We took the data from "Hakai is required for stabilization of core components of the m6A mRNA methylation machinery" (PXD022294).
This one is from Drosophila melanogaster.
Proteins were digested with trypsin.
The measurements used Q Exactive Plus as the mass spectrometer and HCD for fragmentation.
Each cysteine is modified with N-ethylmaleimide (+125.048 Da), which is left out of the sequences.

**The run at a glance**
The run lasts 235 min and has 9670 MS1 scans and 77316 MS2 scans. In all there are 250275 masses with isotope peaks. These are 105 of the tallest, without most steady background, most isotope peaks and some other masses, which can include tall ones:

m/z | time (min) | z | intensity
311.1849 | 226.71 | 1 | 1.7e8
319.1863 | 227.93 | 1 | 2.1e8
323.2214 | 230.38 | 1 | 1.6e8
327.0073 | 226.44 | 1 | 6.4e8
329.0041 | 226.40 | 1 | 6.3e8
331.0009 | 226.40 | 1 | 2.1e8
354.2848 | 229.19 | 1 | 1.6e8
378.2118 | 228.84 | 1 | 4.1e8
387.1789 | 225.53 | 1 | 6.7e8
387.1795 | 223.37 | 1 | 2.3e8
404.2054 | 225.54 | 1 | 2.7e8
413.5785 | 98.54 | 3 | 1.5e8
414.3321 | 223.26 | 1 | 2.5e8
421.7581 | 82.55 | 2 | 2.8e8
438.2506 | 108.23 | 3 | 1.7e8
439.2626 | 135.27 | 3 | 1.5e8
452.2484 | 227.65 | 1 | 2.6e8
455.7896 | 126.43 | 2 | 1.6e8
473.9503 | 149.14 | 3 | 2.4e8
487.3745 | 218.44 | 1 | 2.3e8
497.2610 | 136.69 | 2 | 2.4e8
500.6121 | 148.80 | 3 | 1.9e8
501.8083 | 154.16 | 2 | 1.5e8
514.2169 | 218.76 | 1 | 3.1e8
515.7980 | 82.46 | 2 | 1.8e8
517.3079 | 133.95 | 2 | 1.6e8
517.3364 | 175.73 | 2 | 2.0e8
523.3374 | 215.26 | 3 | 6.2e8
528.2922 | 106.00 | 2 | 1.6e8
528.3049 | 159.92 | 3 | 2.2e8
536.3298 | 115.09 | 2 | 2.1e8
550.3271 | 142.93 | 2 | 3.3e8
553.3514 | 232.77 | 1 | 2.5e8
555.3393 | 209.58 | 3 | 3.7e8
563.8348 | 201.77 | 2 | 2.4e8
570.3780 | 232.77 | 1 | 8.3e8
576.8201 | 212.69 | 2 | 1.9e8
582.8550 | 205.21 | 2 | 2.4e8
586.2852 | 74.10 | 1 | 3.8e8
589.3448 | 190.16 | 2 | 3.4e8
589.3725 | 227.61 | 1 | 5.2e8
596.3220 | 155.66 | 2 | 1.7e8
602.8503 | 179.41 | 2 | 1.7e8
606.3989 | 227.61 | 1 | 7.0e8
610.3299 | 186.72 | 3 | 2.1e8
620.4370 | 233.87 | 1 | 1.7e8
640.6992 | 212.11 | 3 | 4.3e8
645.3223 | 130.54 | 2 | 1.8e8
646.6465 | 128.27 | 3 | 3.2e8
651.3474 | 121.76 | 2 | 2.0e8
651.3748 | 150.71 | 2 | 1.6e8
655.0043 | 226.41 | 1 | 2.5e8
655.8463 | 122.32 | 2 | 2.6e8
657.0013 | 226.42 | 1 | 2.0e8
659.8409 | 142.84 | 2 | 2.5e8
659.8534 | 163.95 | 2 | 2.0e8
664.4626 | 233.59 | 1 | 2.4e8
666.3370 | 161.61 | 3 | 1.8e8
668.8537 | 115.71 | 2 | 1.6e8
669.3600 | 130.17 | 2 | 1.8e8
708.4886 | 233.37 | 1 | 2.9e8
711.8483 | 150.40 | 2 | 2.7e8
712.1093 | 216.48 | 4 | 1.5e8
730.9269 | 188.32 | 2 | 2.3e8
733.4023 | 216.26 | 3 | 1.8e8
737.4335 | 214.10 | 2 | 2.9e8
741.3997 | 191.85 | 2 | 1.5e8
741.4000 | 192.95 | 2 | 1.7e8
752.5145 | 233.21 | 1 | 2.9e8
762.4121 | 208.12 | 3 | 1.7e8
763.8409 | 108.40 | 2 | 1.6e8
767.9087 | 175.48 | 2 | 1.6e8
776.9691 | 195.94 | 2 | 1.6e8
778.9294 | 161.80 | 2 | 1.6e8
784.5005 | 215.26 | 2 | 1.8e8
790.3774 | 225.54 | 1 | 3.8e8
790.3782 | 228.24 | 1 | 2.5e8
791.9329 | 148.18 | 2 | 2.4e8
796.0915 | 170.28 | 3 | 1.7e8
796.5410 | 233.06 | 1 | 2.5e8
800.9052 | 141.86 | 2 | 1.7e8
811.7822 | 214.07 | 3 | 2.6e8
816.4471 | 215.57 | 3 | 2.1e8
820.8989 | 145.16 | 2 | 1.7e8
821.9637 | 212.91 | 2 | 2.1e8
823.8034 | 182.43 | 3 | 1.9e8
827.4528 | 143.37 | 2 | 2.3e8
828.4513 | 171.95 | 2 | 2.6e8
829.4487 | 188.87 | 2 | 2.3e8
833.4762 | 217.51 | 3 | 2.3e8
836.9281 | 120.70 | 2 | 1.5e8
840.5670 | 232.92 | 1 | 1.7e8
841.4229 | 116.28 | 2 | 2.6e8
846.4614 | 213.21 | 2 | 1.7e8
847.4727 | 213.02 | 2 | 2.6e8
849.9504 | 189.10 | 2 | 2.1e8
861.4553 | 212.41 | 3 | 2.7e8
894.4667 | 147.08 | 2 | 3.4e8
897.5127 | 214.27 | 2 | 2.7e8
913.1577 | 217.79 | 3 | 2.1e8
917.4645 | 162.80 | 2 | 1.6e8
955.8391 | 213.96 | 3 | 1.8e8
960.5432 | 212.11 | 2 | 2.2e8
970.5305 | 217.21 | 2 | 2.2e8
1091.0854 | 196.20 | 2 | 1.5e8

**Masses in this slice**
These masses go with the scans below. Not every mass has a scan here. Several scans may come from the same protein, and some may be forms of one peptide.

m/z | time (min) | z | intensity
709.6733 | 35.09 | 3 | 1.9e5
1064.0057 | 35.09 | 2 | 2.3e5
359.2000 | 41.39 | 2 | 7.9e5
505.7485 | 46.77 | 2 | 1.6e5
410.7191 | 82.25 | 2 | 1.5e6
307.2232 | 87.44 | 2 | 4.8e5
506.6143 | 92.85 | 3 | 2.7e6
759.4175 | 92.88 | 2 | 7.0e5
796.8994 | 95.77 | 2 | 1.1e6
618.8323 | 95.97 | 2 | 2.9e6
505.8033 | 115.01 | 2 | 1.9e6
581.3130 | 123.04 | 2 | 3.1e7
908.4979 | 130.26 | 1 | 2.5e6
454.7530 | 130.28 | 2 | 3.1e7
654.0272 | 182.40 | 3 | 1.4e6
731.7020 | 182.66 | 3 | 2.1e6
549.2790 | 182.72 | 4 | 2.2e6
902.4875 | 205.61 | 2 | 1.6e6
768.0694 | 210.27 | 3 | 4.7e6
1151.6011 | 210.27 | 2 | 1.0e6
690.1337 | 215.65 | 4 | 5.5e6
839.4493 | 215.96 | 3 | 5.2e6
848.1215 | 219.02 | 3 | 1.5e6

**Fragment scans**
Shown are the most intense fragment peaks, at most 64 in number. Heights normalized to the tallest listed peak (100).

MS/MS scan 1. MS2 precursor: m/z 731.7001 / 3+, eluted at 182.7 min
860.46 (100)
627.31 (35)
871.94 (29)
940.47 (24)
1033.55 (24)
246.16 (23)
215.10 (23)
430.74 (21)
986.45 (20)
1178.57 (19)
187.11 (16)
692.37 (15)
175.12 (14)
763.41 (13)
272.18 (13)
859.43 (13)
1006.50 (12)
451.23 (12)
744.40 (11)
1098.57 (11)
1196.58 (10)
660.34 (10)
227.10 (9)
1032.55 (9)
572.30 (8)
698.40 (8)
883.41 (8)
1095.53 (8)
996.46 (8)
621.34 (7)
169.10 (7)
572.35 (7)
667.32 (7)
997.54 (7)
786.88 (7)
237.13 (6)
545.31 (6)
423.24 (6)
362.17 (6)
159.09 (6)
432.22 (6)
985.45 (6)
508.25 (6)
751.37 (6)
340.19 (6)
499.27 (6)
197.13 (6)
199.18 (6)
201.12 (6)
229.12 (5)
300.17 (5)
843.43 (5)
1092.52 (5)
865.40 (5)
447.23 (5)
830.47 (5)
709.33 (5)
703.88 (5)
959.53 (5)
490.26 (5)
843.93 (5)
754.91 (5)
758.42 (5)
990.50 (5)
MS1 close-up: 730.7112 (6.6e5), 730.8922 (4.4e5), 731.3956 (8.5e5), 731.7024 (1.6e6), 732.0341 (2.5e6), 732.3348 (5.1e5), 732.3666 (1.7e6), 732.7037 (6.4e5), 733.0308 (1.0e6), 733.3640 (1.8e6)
Identified fragments: y1 at 175.12, y2 at 246.16, y4 at 432.22, y5 at 545.31, y6 at 692.37, y7 at 763.41, y8 at 860.46, y8 2+ at 430.74, y9 2+ at 499.27, y10 at 1098.57, y13 2+ at 786.88, y14 2+ at 843.43, y15 2+ at 871.94, y16 2+ at 940.47, y16 3+ at 627.31, y17 3+ at 660.34, b2 at 215.10, b4 at 451.23, b5 at 508.25, b6 at 621.34, b8 at 996.46, b9 at 1095.53, b10 at 1196.58, b11 2+ at 667.32, b13 2+ at 751.37, y9-H2O 2+ at 490.26, b10-H2O at 1178.57, a2 at 187.11, a4 at 423.24, internal-PA at 169.10, internal-VT at 201.12, internal-VH at 237.13
Likeliest peptide: DVVHGICFVTHPAFIGEAR
Reliability: 0.99
Source protein: Diphthine--ammonia ligase (Dph6, Q8MRI4)

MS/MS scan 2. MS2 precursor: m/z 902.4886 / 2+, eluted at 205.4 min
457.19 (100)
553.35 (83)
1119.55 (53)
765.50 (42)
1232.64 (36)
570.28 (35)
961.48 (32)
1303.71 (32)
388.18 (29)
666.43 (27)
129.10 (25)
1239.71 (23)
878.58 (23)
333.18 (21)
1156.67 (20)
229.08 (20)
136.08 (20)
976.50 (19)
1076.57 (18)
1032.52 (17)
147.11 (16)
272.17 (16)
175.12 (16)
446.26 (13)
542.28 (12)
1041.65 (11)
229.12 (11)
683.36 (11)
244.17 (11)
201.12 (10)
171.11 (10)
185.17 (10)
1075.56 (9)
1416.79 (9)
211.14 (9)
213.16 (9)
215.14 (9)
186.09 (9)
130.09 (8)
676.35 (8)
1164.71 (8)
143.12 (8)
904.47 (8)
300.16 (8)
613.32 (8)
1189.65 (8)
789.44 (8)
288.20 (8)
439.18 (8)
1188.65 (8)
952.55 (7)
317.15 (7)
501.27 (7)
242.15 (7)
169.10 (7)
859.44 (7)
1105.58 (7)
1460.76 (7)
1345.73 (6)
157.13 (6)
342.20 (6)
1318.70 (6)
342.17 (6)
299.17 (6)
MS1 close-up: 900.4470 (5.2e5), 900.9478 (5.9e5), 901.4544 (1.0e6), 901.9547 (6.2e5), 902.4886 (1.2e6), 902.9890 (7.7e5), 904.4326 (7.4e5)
Identified fragments: y1 at 175.12, y2 at 272.17, y5 at 553.35, y6 at 666.43, y7 at 765.50, y8 at 878.58, y9 at 1041.65, y10 at 1156.67, y11 at 1303.71, y12 at 1416.79, b3 at 317.15, b4 at 388.18, b5 at 501.27, y11-CH4SO at 1239.71, internal-NAI at 299.17, imm(Y) at 136.08
Likeliest peptide: TTNAIM(ox)DYIVLPALPR
Reliability: 0.99
Source protein: Diphthine--ammonia ligase (Dph6, Q8MRI4)

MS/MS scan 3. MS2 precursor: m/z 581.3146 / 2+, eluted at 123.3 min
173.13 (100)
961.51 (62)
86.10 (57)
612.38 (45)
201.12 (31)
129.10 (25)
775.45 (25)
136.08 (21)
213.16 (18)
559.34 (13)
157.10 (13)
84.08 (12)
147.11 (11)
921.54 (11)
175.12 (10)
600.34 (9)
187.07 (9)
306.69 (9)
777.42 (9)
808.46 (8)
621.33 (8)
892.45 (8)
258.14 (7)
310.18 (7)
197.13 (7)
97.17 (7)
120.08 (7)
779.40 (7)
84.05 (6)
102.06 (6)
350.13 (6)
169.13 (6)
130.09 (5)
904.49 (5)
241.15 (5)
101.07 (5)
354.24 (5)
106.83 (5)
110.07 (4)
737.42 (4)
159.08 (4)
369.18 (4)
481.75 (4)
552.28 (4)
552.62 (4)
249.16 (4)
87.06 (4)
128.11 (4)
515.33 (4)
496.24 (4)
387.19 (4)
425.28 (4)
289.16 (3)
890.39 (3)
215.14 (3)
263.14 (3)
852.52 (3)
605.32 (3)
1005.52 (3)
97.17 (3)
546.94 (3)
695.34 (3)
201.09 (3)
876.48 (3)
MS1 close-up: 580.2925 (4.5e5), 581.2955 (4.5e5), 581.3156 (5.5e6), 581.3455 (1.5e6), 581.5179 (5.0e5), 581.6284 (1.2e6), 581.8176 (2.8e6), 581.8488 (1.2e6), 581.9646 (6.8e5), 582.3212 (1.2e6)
Identified fragments: y1 at 175.12, y2 at 289.16, y4 at 515.33, y5 at 612.38, y5 2+ at 306.69, y6 at 775.45, y7 at 904.49, y8 at 961.51, b2 at 201.12, b3 at 258.14, b4 at 387.19, b4-H2O at 369.18, a2 at 173.13, internal-GE-CO at 159.08, internal-GE at 187.07, internal-GEY at 350.13, imm(E-H2O) at 84.05, imm(L/I) at 86.10, imm(N) at 87.06, imm(E) at 102.06, imm(Y) at 136.08
Likeliest peptide: SIGEYPLLNR
Reliability: 0.99
Source protein: Diphthine--ammonia ligase (Dph6, Q8MRI4)
Probable second peptide in the scan: GVIDGVVEM(ox)VK, 2+, precursor 581.31. Ions: y1 at 147.11, b2 at 157.10, y5 at 621.33, y7 at 777.42, y8 at 892.45, y9 at 1005.52

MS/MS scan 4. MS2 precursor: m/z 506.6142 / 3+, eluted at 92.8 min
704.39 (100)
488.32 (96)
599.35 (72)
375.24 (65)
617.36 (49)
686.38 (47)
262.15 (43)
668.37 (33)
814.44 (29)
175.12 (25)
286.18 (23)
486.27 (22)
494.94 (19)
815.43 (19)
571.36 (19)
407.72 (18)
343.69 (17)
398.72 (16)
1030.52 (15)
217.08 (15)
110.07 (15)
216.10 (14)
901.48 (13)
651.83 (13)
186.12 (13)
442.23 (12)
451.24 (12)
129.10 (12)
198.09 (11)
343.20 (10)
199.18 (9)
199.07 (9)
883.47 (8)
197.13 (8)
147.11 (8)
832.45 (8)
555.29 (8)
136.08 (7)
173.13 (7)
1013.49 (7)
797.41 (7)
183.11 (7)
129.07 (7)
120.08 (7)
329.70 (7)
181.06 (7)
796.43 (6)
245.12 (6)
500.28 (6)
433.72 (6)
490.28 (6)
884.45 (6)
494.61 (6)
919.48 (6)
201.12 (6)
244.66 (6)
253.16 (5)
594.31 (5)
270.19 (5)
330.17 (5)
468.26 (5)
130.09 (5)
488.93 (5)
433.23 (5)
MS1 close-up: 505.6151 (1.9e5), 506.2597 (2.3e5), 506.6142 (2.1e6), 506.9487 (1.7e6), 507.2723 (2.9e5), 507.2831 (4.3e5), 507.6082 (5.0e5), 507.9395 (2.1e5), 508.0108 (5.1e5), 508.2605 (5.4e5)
Identified fragments: y1 at 175.12, y2 at 262.15, y3 at 375.24, y4 at 488.32, y4 2+ at 244.66, y5 at 617.36, y6 at 704.39, y7 at 832.45, y8 at 919.48, b2 at 270.19, b4 at 486.27, b5 at 599.35, b6 at 686.38, b6 2+ at 343.69, b7 at 814.44, b7 2+ at 407.72, b8 at 901.48, b8 2+ at 451.24, b9 at 1030.52, y2-NH3 at 245.12, y7-NH3 at 815.43, b2-NH3 at 253.16, b4-H2O at 468.26, b6-H2O at 668.37, b7-H2O at 796.43, b7-NH3 at 797.41, b7-H2O 2+ at 398.72, b8-H2O at 883.47, b8-NH3 at 884.45, b8-H2O 2+ at 442.23, b9-NH3 at 1013.49, a5 at 571.36, internal-SL-CO at 173.13, internal-SL-H2O at 183.11, internal-SQ-H2O at 198.09, internal-ES-H2O at 199.07, internal-SL at 201.12, internal-SQ at 216.10, internal-ES at 217.08, internal-ESL at 330.17
Likeliest peptide: LRESLSQSELISR
Reliability: 0.99
Source protein: Diphthine--ammonia ligase (Dph6, Q8MRI4)

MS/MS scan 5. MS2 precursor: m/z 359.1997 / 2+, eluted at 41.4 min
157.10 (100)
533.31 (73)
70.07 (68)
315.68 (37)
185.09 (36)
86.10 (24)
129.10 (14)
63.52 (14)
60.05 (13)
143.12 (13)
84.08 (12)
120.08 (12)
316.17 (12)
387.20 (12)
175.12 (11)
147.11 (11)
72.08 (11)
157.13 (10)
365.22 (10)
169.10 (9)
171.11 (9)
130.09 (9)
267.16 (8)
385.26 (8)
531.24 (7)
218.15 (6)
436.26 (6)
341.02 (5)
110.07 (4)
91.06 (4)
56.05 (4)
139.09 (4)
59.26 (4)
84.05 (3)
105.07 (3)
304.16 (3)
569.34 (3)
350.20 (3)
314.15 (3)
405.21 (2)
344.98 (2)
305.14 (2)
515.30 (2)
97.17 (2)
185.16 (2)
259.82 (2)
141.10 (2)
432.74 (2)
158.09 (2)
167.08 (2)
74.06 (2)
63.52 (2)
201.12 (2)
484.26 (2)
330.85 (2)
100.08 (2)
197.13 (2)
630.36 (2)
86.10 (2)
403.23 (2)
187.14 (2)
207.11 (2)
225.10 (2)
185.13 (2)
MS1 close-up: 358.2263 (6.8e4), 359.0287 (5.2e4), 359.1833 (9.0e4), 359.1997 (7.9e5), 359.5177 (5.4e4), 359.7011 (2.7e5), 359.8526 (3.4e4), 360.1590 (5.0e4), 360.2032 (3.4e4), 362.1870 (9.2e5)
Identified fragments: y1 at 147.11, y2 at 218.15, y3 at 365.22, y4 at 436.26, y5 at 533.31, y5 2+ at 267.16, y6 at 630.36, y6 2+ at 315.68, b2 at 185.09, y1-H2O at 129.10, y1-NH3 at 130.09, y2-NH3 at 201.12, b2-H2O at 167.08, a1 at 60.05, a2 at 157.10, p-H2O 2+ at 350.20, internal-PA-CO at 141.10, internal-PA at 169.10, internal-PAF at 316.17, internal-PAFA at 387.20, internal-PPAFA at 484.26, imm(P) at 70.07, imm(K-NH3) at 84.08, imm(F) at 120.08
Likeliest peptide: SPPAFAK
Reliability: 0.99
Source protein: Krueppel homolog 2 (Kr-h2, Q9V447)

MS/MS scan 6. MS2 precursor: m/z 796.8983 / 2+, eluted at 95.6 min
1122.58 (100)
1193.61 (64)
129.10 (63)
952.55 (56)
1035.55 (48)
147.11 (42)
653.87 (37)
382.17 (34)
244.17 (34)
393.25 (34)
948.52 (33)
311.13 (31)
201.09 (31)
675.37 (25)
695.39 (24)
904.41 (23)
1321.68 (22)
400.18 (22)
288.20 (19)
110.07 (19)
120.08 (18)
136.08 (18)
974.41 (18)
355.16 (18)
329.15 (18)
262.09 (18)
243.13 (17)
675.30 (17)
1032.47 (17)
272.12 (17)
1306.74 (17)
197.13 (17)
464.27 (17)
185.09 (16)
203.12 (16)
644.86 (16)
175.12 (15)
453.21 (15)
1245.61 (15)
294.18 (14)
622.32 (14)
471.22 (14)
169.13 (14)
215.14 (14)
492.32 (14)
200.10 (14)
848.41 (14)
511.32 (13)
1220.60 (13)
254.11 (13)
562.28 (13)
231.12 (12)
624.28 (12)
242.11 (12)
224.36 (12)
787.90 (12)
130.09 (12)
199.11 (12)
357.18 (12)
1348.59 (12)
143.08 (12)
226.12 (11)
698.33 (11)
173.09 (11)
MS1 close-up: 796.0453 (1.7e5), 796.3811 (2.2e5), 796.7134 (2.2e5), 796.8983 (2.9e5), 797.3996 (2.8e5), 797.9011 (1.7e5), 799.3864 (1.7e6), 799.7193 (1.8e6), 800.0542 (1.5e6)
Identified fragments: y1 at 147.11, y3 at 393.25, y4 at 492.32, y9 at 948.52, y10 at 1035.55, y11 at 1122.58, y12 at 1193.61, y14 at 1321.68, b2 at 201.09, b3 at 272.12, b4 at 329.15, b5 at 400.18, b6 at 471.22, y1-H2O at 129.10, y1-NH3 at 130.09, b3-H2O at 254.11, b4-H2O at 311.13, b5-H2O at 382.17, b6-H2O at 453.21, a2 at 173.09, p-H2O 2+ at 787.90, internal-AA at 143.08, internal-AAG at 200.10, imm(F) at 120.08
Likeliest peptide: EAAGAASSGGNEVVFVK
Reliability: 0.99
Source protein: Diphthine--ammonia ligase (Dph6, Q8MRI4)

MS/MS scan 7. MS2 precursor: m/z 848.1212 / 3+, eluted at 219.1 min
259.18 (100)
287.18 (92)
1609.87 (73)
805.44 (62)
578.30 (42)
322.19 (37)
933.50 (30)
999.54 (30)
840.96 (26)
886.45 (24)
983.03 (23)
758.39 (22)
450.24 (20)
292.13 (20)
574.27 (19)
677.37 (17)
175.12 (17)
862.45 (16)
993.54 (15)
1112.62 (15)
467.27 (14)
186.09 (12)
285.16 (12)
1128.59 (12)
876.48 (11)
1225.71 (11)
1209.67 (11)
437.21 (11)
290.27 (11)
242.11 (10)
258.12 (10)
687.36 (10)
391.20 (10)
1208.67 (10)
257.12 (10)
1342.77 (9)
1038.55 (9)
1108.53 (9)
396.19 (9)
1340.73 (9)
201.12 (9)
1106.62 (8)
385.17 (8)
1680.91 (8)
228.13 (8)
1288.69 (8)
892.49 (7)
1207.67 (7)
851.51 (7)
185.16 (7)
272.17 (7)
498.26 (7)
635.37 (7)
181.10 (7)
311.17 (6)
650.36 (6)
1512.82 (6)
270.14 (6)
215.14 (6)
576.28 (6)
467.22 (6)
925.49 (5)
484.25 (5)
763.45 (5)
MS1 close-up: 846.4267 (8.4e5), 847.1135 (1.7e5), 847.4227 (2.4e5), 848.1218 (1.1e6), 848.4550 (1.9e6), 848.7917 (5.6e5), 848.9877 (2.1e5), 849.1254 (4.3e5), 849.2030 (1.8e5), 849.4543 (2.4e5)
Identified fragments: y1 at 175.12, y2 at 322.19, y3 at 437.21, y4 at 574.27, y5 at 687.36, y6 at 758.39, y7 at 886.45, y8 at 999.54, y9 at 1112.62, y10 at 1225.71, y11 at 1340.73, y13 at 1512.82, y14 at 1609.87, y14 2+ at 805.44, y15 at 1680.91, y15 2+ at 840.96, y16 2+ at 876.48, y18 2+ at 983.03, y20 2+ at 1128.59, b2 at 287.18, b3 at 450.24, b4 at 578.30, b5 at 677.37, b7 at 862.45, y10-NH3 at 1208.67, y19-NH3 2+ at 1038.55, a2 at 259.18, internal-NA at 186.09, internal-QV at 228.13, internal-NAA at 257.12, internal-PAT at 270.14, internal-VNA at 285.16, internal-YQ at 292.13, internal-AAPA at 311.17, internal-PATD at 385.17, internal-YQV at 391.20, internal-PATDL at 498.26, y10-NH3 iso1 at 1209.67
Likeliest peptide: (+26)-LFYQVNAAPATDLLLQALHDFR
Reliability: 0.90
Source protein: Diphthine--ammonia ligase (Dph6, Q8MRI4)

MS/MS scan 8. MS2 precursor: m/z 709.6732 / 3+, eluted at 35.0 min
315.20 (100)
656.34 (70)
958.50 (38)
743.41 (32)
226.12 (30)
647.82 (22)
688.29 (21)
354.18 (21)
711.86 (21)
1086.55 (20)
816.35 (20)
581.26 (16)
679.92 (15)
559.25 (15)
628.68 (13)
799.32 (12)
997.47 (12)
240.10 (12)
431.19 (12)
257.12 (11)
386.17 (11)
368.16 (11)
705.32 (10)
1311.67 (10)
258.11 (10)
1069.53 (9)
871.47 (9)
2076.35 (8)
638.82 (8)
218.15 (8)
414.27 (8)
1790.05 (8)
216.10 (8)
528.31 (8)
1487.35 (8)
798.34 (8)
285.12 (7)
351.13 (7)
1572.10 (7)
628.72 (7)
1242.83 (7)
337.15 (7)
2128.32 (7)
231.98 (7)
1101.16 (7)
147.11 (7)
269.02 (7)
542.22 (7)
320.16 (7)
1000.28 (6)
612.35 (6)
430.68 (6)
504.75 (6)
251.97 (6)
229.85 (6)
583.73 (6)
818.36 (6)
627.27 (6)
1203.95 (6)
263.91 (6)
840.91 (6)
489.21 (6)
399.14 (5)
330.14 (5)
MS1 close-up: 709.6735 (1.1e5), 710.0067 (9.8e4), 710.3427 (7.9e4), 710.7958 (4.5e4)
Identified fragments: y1 at 147.11, y2 at 218.15, y3 at 315.20, y4 at 414.27, y5 at 528.31, y7 at 743.41, y8 at 871.47, y9 at 958.50, y10 at 1086.55, y12 at 1311.67, y12 2+ at 656.34, b4 at 431.19, b5 at 559.25, b6 at 688.29, b7 at 816.35, y10-NH3 at 1069.53, y12-NH3 2+ at 647.82, b3-H2O at 285.12, b5-NH3 at 542.22, b7-H2O at 798.34, b7-NH3 at 799.32, internal-SQ at 216.10, internal-QP at 226.12, internal-QE-H2O at 240.10, internal-QQ at 257.12, internal-QE at 258.11, internal-SQN at 330.14, internal-QPQ at 354.18, internal-QQE-H2O at 368.16, internal-QQE at 386.17
Likeliest peptide: SSQQQEQPQQSQSQNVPAK
Reliability: 0.99
Source protein: Krueppel homolog 2 (Kr-h2, Q9V447)

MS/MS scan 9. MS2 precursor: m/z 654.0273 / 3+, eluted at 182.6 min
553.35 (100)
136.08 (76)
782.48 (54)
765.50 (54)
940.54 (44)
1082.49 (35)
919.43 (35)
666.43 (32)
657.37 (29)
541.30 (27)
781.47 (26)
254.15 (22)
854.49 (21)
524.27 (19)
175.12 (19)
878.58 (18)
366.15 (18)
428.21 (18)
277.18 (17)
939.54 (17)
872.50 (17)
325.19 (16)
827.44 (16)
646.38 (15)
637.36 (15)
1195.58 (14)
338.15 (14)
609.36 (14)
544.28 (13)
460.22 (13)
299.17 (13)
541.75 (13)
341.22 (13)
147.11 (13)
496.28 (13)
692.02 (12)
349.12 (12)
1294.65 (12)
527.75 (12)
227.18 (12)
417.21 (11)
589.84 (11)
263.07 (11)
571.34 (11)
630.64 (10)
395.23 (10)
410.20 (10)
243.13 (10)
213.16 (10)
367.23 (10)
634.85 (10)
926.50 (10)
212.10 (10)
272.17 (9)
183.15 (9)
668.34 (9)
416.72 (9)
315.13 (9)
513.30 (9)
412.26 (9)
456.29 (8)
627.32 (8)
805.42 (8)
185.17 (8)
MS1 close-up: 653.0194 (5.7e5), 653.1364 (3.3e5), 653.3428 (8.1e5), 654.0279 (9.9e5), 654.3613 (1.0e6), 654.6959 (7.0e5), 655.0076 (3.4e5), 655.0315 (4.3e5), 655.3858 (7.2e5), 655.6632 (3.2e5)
Against scan 2, this peptide measures about 156.10 Da heavier. Recurring here: scan 2's y1, y2, y5, y6, y7 and y8. Moved by the same mass: scan 2's b4 to 544.28 (b5 here), b5 to 657.37 (b6 here).
Identified fragments: y1 at 175.12, y2 at 272.17, y4 at 456.29, y5 at 553.35, y5 2+ at 277.18, y6 at 666.43, y7 at 765.50, y8 at 878.58, b5 at 544.28, b6 at 657.37, b8 at 919.43, b8 2+ at 460.22, b9 at 1082.49, b9 2+ at 541.75, b10 at 1195.58, b11 at 1294.65, internal-IV-CO at 185.17, internal-IV at 213.16, internal-M(ox)D at 263.07, internal-NAI at 299.17, imm(Y) at 136.08
Likeliest peptide: RTTNAIM(ox)DYIVLPALPR
Reliability: 0.99
Source protein: Diphthine--ammonia ligase (Dph6, Q8MRI4)

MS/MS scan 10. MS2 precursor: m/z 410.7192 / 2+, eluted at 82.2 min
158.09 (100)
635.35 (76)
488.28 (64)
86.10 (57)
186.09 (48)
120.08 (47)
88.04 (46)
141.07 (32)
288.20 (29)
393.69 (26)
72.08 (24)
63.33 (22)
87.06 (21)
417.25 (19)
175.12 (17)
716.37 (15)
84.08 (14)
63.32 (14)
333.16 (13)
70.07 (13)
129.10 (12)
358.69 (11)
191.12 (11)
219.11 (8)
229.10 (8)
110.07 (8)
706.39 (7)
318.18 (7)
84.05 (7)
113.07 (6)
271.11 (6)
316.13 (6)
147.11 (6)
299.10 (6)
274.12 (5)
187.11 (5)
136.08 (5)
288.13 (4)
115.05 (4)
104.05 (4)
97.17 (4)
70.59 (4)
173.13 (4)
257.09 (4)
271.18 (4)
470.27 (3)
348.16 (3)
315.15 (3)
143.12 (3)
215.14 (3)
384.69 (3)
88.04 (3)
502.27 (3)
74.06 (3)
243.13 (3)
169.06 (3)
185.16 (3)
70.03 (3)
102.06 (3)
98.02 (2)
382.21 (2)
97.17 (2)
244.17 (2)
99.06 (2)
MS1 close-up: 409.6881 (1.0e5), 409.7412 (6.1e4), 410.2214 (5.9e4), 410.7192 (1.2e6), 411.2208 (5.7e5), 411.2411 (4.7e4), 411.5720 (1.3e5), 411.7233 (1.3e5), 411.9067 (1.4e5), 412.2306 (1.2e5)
Identified fragments: y1 at 175.12, y2 at 288.20, y3 at 417.25, y4 at 488.28, y5 at 635.35, y5 2+ at 318.18, y6 at 706.39, b2 at 186.09, b3 at 333.16, y2-NH3 at 271.18, y4-H2O at 470.27, b2-NH3 at 169.06, b3-H2O at 315.15, b3-NH3 at 316.13, a1 at 87.06, a2 at 158.09, internal-AF-CO at 191.12, internal-EL-CO at 215.14, internal-AF at 219.11, internal-EL at 243.13, internal-FAE at 348.16, imm(E-H2O) at 84.05, imm(L/I) at 86.10, imm(E) at 102.06, imm(F) at 120.08
Likeliest peptide: NAFAELR
Reliability: 0.99
Source protein: Krueppel homolog 2 (Kr-h2, Q9V447)

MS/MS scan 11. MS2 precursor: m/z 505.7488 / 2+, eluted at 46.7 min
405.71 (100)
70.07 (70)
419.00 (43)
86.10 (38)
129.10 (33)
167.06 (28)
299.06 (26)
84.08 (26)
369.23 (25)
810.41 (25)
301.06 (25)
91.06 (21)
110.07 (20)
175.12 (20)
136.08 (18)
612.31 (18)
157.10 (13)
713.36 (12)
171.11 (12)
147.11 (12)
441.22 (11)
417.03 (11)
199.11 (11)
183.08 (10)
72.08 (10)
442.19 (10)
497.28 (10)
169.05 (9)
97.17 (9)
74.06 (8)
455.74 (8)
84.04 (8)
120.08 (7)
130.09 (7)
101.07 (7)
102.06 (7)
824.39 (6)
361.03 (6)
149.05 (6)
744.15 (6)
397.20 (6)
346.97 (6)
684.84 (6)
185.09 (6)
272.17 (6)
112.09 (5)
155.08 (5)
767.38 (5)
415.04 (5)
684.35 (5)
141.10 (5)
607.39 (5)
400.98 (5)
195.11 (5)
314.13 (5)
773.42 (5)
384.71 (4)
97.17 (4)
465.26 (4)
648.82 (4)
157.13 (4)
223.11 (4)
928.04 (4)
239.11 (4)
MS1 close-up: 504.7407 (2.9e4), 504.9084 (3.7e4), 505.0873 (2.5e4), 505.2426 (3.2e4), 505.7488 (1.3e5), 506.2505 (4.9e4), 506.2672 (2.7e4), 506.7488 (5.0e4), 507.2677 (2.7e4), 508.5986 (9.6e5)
Identified fragments: y1 at 175.12, y2 at 272.17, y3 at 369.23, y4 at 497.28, y5 at 612.31, y6 at 713.36, y7 at 810.41, y7 2+ at 405.71, y8 2+ at 441.22, y7-NH3 2+ at 397.20, b2-H2O at 183.08, a1 at 102.06, internal-PTD at 314.13, internal-PTDQ at 442.19, imm(P) at 70.07, imm(T) at 74.06, imm(Q-NH3) at 84.04, imm(Q) at 101.07, imm(R-NH3) at 112.09
Likeliest peptide: (ac)-SAPTDQPPR
Reliability: 0.99
Source protein: Krueppel homolog 2 (Kr-h2, Q9V447)

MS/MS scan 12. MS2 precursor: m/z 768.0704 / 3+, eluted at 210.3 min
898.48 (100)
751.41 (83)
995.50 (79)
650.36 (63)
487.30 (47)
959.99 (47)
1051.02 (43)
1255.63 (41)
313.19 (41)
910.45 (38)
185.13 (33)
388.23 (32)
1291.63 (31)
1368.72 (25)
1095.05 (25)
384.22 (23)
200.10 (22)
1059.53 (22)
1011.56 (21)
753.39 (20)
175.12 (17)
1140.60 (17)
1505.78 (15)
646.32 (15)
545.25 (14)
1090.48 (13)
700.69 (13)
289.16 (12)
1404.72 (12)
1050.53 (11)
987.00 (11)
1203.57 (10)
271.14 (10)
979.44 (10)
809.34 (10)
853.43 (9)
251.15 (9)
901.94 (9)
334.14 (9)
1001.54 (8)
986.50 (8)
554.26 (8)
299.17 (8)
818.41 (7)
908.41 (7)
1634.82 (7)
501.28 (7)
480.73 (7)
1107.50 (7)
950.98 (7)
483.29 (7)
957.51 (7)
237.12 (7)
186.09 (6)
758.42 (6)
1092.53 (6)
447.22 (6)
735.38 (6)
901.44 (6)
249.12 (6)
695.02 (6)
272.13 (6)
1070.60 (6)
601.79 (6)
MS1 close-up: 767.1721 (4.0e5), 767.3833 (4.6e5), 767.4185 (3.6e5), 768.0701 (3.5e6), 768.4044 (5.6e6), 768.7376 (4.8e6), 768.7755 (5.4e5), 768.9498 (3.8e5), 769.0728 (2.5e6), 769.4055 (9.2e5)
Identified fragments: y1 at 175.12, y2 at 289.16, y3 at 388.23, y4 at 487.30, y5 at 650.36, y6 at 751.41, y7 at 898.48, y8 at 1011.56, y9 at 1140.60, y10 at 1255.63, y11 at 1368.72, y12 at 1505.78, y12 2+ at 753.39, y13 at 1634.82, y14 2+ at 853.43, y15 2+ at 910.45, y16 2+ at 959.99, y17 2+ at 995.50, y18 2+ at 1059.53, y19 2+ at 1095.05, b2 at 185.13, b3 at 313.19, b4 at 384.22, b5 at 483.29, b12 at 1291.63, b12 2+ at 646.32, b13 at 1404.72, y2-NH3 at 272.13, y15-H2O 2+ at 901.44, y15-NH3 2+ at 901.94, y16-H2O 2+ at 950.98, y17-H2O 2+ at 986.50, y17-NH3 2+ at 987.00, y18-H2O 2+ at 1050.53, y18-NH3 2+ at 1051.02, internal-NA at 186.09, internal-AQ at 200.10, internal-FT at 249.12, internal-HL at 251.15, internal-AQA at 271.14, internal-QAV at 299.17
Likeliest peptide: LAQAVNAEHLDEIFTYVVNR
Reliability: 0.90
Source protein: Diphthine--ammonia ligase (Dph6, Q8MRI4)

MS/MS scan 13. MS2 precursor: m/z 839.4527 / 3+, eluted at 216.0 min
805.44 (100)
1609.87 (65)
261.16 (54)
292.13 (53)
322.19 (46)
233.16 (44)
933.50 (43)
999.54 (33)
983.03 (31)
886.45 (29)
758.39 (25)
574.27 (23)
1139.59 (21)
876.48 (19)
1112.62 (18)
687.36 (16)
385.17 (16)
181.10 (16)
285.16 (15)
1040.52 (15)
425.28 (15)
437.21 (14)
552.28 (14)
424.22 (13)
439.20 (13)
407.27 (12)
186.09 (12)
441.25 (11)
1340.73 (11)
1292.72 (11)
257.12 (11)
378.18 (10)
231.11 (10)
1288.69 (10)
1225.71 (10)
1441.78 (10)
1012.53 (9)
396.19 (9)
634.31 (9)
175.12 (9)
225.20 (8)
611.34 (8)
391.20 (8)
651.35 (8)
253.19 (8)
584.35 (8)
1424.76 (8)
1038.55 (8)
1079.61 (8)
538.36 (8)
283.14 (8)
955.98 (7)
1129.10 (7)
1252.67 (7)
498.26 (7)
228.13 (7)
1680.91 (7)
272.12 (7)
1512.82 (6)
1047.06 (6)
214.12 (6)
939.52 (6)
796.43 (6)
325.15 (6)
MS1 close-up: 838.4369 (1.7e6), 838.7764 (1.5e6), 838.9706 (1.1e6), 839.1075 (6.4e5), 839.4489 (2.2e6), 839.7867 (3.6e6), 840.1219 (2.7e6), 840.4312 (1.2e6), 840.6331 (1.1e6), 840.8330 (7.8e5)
Compared with scan 7, this peptide measures about 26.01 Da lighter. The peaks in common include that scan's y10, y11, y13, y14, y14 2+, y15, y16 2+ and y18 2+. Moved by the same mass: scan 7's b3 to 424.22, b4 to 552.28, b5 to 651.35.
Identified fragments: y1 at 175.12, y2 at 322.19, y3 at 437.21, y4 at 574.27, y5 at 687.36, y6 at 758.39, y7 at 886.45, y8 at 999.54, y9 at 1112.62, y10 at 1225.71, y11 at 1340.73, y12 at 1441.78, y13 at 1512.82, y14 at 1609.87, y14 2+ at 805.44, y15 at 1680.91, y16 2+ at 876.48, y17 2+ at 933.50, y18 2+ at 983.03, y19 2+ at 1047.06, b2 at 261.16, b3 at 424.22, b4 at 552.28, b5 at 651.35, y12-NH3 at 1424.76, y14-H2O 2+ at 796.43, y19-NH3 2+ at 1038.55, a2 at 233.16, internal-NA at 186.09, internal-VN at 214.12, internal-QV at 228.13, internal-NAA at 257.12, internal-VNA at 285.16, internal-YQ at 292.13, internal-PATD at 385.17, internal-YQV at 391.20, internal-FYQ at 439.20, internal-PATDL at 498.26, internal-PATDLL at 611.34
Likeliest peptide: LFYQVNAAPATDLLLQALHDFR
Reliability: 0.90
Source protein: Diphthine--ammonia ligase (Dph6, Q8MRI4)

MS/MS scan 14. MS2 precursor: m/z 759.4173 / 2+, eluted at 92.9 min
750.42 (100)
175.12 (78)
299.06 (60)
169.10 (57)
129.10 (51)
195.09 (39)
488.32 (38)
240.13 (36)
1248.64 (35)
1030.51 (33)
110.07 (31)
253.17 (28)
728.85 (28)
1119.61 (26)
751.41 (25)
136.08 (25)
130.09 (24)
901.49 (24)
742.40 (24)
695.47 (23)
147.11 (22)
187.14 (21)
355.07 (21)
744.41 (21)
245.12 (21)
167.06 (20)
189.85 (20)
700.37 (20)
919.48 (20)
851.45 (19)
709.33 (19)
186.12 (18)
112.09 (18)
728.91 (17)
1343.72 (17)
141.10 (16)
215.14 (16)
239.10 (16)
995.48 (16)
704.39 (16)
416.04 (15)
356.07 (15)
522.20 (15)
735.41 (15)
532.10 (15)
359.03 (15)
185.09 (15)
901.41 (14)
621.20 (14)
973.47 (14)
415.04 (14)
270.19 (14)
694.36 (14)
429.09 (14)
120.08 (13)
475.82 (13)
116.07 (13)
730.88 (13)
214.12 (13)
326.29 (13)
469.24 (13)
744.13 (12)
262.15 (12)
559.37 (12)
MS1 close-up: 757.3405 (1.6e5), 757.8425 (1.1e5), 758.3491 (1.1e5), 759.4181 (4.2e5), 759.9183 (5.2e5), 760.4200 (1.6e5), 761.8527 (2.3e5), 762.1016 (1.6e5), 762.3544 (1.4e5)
The same neutral mass as scan 4, in a different charge state and at about the same time. Shared peaks include scan 4's b2, b9, y1, y2, y4, y6 and y8.
Identified fragments: y1 at 175.12, y2 at 262.15, y4 at 488.32, y6 at 704.39, y8 at 919.48, y10 at 1119.61, y11 at 1248.64, b2 at 270.19, b9 at 1030.51, b12 at 1343.72, y2-NH3 at 245.12, y12-NH3 2+ at 694.36, b2-NH3 at 253.17, b4-NH3 at 469.24, p-H2O 2+ at 750.42, imm(R-NH3) at 112.09
Likeliest peptide: LRESLSQSELISR
Reliability: 0.99
Source protein: Diphthine--ammonia ligase (Dph6, Q8MRI4)

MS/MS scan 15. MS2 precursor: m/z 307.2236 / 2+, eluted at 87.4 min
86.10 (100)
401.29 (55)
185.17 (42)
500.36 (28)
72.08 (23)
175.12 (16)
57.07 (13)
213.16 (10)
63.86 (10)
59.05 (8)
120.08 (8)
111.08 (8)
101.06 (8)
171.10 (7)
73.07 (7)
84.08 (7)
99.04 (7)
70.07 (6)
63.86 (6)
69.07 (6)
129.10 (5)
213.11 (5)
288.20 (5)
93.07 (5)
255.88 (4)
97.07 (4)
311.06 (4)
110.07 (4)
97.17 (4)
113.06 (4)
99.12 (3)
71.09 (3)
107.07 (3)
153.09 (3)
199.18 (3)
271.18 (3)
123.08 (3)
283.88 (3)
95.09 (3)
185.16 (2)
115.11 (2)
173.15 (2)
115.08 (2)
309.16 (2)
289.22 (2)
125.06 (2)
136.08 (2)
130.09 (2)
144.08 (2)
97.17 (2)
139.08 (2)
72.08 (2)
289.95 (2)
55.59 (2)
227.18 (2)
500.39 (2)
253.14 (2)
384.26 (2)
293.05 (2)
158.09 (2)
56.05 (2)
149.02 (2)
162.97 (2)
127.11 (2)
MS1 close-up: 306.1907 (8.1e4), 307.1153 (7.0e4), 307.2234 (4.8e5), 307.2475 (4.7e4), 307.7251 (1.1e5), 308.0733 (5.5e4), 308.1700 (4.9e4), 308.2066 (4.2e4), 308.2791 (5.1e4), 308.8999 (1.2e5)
Identified fragments: no ion series assigned
Likeliest peptide: unknown

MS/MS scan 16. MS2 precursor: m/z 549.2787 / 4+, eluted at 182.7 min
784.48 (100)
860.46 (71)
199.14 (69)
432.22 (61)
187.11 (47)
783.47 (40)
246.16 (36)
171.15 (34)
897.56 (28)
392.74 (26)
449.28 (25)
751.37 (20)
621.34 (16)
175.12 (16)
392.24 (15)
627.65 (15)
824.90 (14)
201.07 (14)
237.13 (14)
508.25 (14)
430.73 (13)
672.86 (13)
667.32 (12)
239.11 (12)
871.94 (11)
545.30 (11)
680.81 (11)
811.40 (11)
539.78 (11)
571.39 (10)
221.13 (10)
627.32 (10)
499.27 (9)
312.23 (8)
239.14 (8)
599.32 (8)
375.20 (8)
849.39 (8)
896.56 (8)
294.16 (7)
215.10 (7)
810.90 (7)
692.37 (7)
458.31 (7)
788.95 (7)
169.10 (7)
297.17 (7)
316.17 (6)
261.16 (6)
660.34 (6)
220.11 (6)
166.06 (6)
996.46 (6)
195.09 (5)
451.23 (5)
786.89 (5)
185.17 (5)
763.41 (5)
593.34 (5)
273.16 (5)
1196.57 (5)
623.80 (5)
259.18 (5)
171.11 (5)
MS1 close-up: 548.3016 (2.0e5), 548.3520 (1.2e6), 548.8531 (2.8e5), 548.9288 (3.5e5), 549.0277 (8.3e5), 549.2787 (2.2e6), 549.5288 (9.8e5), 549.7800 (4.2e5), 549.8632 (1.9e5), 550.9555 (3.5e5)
Identified fragments: y1 at 175.12, y2 at 246.16, y3 at 375.20, y4 at 432.22, y5 at 545.30, y5 2+ at 273.16, y6 at 692.37, y7 at 763.41, y8 at 860.46, y8 2+ at 430.73, y9 2+ at 499.27, y11 2+ at 599.32, y12 2+ at 672.86, y13 2+ at 786.89, y15 2+ at 871.94, y16 3+ at 627.32, y17 3+ at 660.34, b2 at 215.10, b4 at 451.23, b5 at 508.25, b6 at 621.34, b7 at 849.39, b8 at 996.46, b10 at 1196.57, b11 2+ at 667.32, b13 2+ at 751.37, b14 2+ at 824.90, a2 at 187.11, a6 at 593.34, internal-PA at 169.10, internal-GI at 171.11, internal-VV-CO at 171.15, internal-HG at 195.09, internal-VV at 199.14, internal-VH at 237.13, internal-TH at 239.11, internal-FI at 261.16, internal-VHG at 294.16, internal-PAF at 316.17, y16 3+ iso1 at 627.65
Likeliest peptide: DVVHGICFVTHPAFIGEAR as its M+1 isotope
Reliability: 0.99
Source protein: Diphthine--ammonia ligase (Dph6, Q8MRI4)

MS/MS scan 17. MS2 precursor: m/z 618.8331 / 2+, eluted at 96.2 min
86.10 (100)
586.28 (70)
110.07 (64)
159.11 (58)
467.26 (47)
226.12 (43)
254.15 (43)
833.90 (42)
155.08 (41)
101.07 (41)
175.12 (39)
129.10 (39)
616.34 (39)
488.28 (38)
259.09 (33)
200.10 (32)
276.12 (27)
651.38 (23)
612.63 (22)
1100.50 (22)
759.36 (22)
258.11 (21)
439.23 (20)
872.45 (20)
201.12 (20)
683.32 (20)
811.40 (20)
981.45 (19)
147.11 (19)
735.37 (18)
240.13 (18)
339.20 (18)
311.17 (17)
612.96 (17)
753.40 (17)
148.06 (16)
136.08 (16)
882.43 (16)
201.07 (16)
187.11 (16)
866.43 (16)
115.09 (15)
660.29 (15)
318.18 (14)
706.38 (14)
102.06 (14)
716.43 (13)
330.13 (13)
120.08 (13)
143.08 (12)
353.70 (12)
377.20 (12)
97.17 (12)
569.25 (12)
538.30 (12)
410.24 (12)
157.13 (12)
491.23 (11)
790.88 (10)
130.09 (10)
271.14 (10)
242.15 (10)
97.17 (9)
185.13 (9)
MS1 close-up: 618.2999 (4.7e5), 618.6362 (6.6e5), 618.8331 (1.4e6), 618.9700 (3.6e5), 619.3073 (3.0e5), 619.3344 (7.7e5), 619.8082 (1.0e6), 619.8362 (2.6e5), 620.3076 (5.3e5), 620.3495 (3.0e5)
Identified fragments: y1 at 148.06, y2 at 276.12, y6 at 586.28, b2 at 185.13, b4 at 410.24, b6 at 651.38, y2-H2O at 258.11, y2-NH3 at 259.09, y3-NH3 at 330.13, y6-NH3 at 569.25, a2 at 157.13, internal-PAA at 240.13, internal-AAQ at 271.14, internal-PAAA at 311.17, internal-PQL at 339.20, internal-PAAAQ at 439.23, internal-PQLQ at 467.26, imm(L/I) at 86.10, imm(Q) at 101.07, imm(E) at 102.06
Likeliest peptide: LAPQLQPAAAQE
Reliability: 0.90
Source protein: Krueppel homolog 2 (Kr-h2, Q9V447)
Probable second peptide in the scan: SVSDRDVICHQALER, 3+, precursor 618.30. Ions: y1 at 175.12, b2 at 187.11, y4 at 488.28, y5 at 616.34, b6 at 660.29, y6 at 753.40, b7 at 759.36, b8 at 872.45, y7 at 981.45, b9 at 1100.50

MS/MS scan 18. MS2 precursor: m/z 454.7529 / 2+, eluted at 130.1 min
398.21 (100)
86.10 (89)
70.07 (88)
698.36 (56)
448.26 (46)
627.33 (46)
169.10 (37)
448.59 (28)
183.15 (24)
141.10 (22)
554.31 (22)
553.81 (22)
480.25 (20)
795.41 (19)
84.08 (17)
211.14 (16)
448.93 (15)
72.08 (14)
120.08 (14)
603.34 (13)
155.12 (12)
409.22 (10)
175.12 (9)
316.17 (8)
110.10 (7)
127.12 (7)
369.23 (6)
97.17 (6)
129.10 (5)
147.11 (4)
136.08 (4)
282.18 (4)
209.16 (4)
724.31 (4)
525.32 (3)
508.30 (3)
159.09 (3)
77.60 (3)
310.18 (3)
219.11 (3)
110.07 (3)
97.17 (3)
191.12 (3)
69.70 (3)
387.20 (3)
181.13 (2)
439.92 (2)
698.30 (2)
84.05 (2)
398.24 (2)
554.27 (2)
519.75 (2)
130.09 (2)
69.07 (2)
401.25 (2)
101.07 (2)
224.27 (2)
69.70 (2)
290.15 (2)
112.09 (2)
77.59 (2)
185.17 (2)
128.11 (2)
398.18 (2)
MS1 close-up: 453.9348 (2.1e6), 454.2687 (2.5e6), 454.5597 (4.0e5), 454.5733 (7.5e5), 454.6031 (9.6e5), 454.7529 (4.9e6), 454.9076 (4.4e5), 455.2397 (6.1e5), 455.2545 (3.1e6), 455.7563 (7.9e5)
Identified fragments: y1 at 175.12, y3 at 409.22, y4 at 480.25, y5 at 627.33, y6 at 698.36, y7 at 795.41, y7 2+ at 398.21, b2 at 211.14, b3 at 282.18, a2 at 183.15, internal-PA-CO at 141.10, internal-PA at 169.10, internal-AF-CO at 191.12, internal-AF at 219.11, internal-AFA at 290.15, internal-PAF at 316.17, internal-PAFA at 387.20, imm(P) at 70.07, imm(L/I) at 86.10, imm(R-NH3) at 112.09, imm(F) at 120.08
Likeliest peptide: LPAFAFSR
Reliability: 0.99
Source protein: Krueppel homolog 2 (Kr-h2, Q9V447)

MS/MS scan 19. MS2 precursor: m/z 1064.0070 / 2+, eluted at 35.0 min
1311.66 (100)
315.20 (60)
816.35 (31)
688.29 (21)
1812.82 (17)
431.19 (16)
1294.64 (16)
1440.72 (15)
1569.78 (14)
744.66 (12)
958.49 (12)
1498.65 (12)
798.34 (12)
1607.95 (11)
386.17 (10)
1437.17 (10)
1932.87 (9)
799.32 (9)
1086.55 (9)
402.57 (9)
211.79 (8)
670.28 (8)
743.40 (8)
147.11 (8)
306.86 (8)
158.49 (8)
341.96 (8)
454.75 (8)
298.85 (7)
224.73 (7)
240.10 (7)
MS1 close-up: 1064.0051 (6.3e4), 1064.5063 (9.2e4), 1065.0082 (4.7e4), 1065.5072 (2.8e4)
The same neutral mass as scan 8, in a different charge state and at about the same time. The peaks in common include that scan's b6, b7, y1, y3, y7, y9, y10 and y12.
Identified fragments: y1 at 147.11, y3 at 315.20, y7 at 743.40, y9 at 958.49, y10 at 1086.55, y12 at 1311.66, b4 at 431.19, b6 at 688.29, b7 at 816.35, b16 at 1812.82, y12-NH3 at 1294.64, b6-H2O at 670.28, b7-H2O at 798.34, b7-NH3 at 799.32, internal-QQE at 386.17
Likeliest peptide: SSQQQEQPQQSQSQNVPAK
Reliability: 0.90
Source protein: Krueppel homolog 2 (Kr-h2, Q9V447)

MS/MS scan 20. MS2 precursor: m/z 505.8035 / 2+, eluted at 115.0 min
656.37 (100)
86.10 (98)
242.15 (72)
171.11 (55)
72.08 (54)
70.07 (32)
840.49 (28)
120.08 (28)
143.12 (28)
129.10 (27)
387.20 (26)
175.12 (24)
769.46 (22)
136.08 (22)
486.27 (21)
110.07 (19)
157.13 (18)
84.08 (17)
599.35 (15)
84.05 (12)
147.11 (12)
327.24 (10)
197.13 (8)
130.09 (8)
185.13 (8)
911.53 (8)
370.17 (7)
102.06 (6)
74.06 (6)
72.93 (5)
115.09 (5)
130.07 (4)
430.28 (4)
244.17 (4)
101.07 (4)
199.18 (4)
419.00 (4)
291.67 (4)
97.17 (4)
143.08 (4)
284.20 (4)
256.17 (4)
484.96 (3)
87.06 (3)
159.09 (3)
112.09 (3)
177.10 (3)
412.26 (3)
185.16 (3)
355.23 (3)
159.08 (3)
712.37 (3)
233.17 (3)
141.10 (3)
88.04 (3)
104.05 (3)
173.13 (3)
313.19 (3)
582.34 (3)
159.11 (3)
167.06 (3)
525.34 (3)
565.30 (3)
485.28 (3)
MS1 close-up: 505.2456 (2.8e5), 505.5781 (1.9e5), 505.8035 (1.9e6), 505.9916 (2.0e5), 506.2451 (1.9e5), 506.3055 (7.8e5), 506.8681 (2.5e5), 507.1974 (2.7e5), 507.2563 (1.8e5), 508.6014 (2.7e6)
Identified fragments: y1 at 175.12, y3 at 387.20, y4 at 486.27, y5 at 599.35, y6 at 656.37, y7 at 769.46, y8 at 840.49, y9 at 911.53, b2 at 171.11, b3 at 242.15, b4 at 355.23, b5 at 412.26, b6 at 525.34, y3-NH3 at 370.17, a2 at 143.12, a4 at 327.24, internal-AA-CO at 115.09, internal-AA at 143.08, internal-AL-CO at 157.13, internal-AL at 185.13, internal-VP at 197.13, internal-AAL at 256.17, internal-LGL at 284.20, internal-AALG at 313.19, imm(P) at 70.07, imm(V) at 72.08, imm(L/I) at 86.10, imm(D) at 88.04, imm(R-NH3) at 112.09
Likeliest peptide: VAALGLVPDR
Reliability: 0.99
Source protein: Diphthine--ammonia ligase (Dph6, Q8MRI4)

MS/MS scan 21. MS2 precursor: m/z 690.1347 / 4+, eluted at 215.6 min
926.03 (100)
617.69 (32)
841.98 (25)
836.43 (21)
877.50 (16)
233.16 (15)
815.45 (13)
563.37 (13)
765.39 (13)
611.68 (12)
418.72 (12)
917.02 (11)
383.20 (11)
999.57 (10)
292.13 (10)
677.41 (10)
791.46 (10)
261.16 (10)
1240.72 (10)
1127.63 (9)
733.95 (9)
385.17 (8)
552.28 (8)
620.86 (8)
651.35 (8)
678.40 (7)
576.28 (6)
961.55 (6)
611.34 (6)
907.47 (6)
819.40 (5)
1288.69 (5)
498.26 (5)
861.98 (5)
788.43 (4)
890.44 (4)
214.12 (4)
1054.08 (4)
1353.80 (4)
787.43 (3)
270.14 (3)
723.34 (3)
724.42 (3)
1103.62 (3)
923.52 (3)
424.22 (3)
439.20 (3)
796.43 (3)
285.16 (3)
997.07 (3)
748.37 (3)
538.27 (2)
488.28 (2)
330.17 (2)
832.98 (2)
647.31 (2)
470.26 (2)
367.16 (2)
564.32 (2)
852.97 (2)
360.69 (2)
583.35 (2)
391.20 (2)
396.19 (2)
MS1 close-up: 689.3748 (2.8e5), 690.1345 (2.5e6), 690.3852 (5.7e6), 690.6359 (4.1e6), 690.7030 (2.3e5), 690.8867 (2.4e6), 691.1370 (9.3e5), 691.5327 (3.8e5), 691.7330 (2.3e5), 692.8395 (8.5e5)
Relative to scan 13, the neutral mass is about 241.17 Da heavier. Recurring here: that scan's b2, b3, b4 and b5. Moved by the same mass: that scan's y2 to 563.37 (y4 here), y3 to 678.40 (y5 here), y4 to 815.45 (y6 here), y6 to 999.57 (y8 here), y7 to 1127.63 (y9 here).
Identified fragments: y4 at 563.37, y5 at 678.40, y6 at 815.45, y8 at 999.57, y9 at 1127.63, y9 2+ at 564.32, y10 at 1240.72, y10 2+ at 620.86, y11 at 1353.80, y11 2+ at 677.41, y12 2+ at 733.95, y13 2+ at 791.46, y14 2+ at 841.98, y15 2+ at 877.50, y16 2+ at 926.03, y16 3+ at 617.69, y17 2+ at 961.55, y18 2+ at 997.07, y19 2+ at 1054.08, y20 2+ at 1103.62, b2 at 261.16, b3 at 424.22, b4 at 552.28, b5 at 651.35, b6 at 765.39, b7 at 836.43, b8 at 907.47, y14-H2O 2+ at 832.98, y16-H2O 2+ at 917.02, b6-NH3 at 748.37, b7-NH3 at 819.40, b8-NH3 at 890.44, a2 at 233.16, internal-VN at 214.12, internal-PAT at 270.14, internal-VNA at 285.16, internal-YQ at 292.13, internal-TDL at 330.17, internal-PATD at 385.17, internal-YQV at 391.20, internal-FYQ at 439.20, internal-PATDL at 498.26, internal-FYQV at 538.27, internal-PATDLL at 611.34
Likeliest peptide: LFYQVNAAPATDLLLQALHDFRLK
Reliability: 0.99
Source protein: Diphthine--ammonia ligase (Dph6, Q8MRI4)

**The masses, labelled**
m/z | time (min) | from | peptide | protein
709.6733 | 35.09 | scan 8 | SSQQQEQPQQSQSQNVPAK | Kr-h2
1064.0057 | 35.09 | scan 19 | SSQQQEQPQQSQSQNVPAK | Kr-h2
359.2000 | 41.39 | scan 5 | SPPAFAK | Kr-h2
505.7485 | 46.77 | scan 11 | (ac)-SAPTDQPPR | Kr-h2
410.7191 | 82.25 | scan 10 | NAFAELR | Kr-h2
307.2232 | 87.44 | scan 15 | not assigned | -
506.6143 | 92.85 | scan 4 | LRESLSQSELISR | Dph6
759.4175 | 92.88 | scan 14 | LRESLSQSELISR | Dph6
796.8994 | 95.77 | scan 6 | EAAGAASSGGNEVVFVK | Dph6
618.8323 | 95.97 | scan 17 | LAPQLQPAAAQE | Kr-h2
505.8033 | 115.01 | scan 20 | VAALGLVPDR | Dph6
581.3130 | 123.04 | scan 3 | SIGEYPLLNR | Dph6
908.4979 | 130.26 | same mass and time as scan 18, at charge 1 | LPAFAFSR | Kr-h2
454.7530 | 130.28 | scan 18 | LPAFAFSR | Kr-h2
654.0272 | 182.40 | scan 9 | RTTNAIM(ox)DYIVLPALPR | Dph6
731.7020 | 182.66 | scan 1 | DVVHGICFVTHPAFIGEAR | Dph6
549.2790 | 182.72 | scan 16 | DVVHGICFVTHPAFIGEAR as its M+1 isotope | Dph6
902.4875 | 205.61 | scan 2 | TTNAIM(ox)DYIVLPALPR | Dph6
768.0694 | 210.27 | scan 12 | LAQAVNAEHLDEIFTYVVNR | Dph6
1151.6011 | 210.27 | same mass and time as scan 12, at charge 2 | LAQAVNAEHLDEIFTYVVNR | Dph6
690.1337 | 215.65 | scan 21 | LFYQVNAAPATDLLLQALHDFRLK | Dph6
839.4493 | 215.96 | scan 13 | LFYQVNAAPATDLLLQALHDFR | Dph6
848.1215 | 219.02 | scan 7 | (+26)-LFYQVNAAPATDLLLQALHDFR | Dph6

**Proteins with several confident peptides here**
- Scans 1, 2, 3, 4, 6, 7, 9, 12, 13, 14, 16, 20 and 21: 10 peptides of Diphthine--ammonia ligase (Dph6, Q8MRI4). These scans cover residues 161-170, 247-263, 299-311, 518-527, 666-684, 690-706, 781-800 and 846-869 of its 901 residues.
- Scans 5, 8, 10, 11, 17, 18 and 19: 6 peptides of Krueppel homolog 2 (Kr-h2, Q9V447). These scans cover residues 2-10, 22-40, 99-106, 231-237, 247-253 and 265-276 of its 276 residues.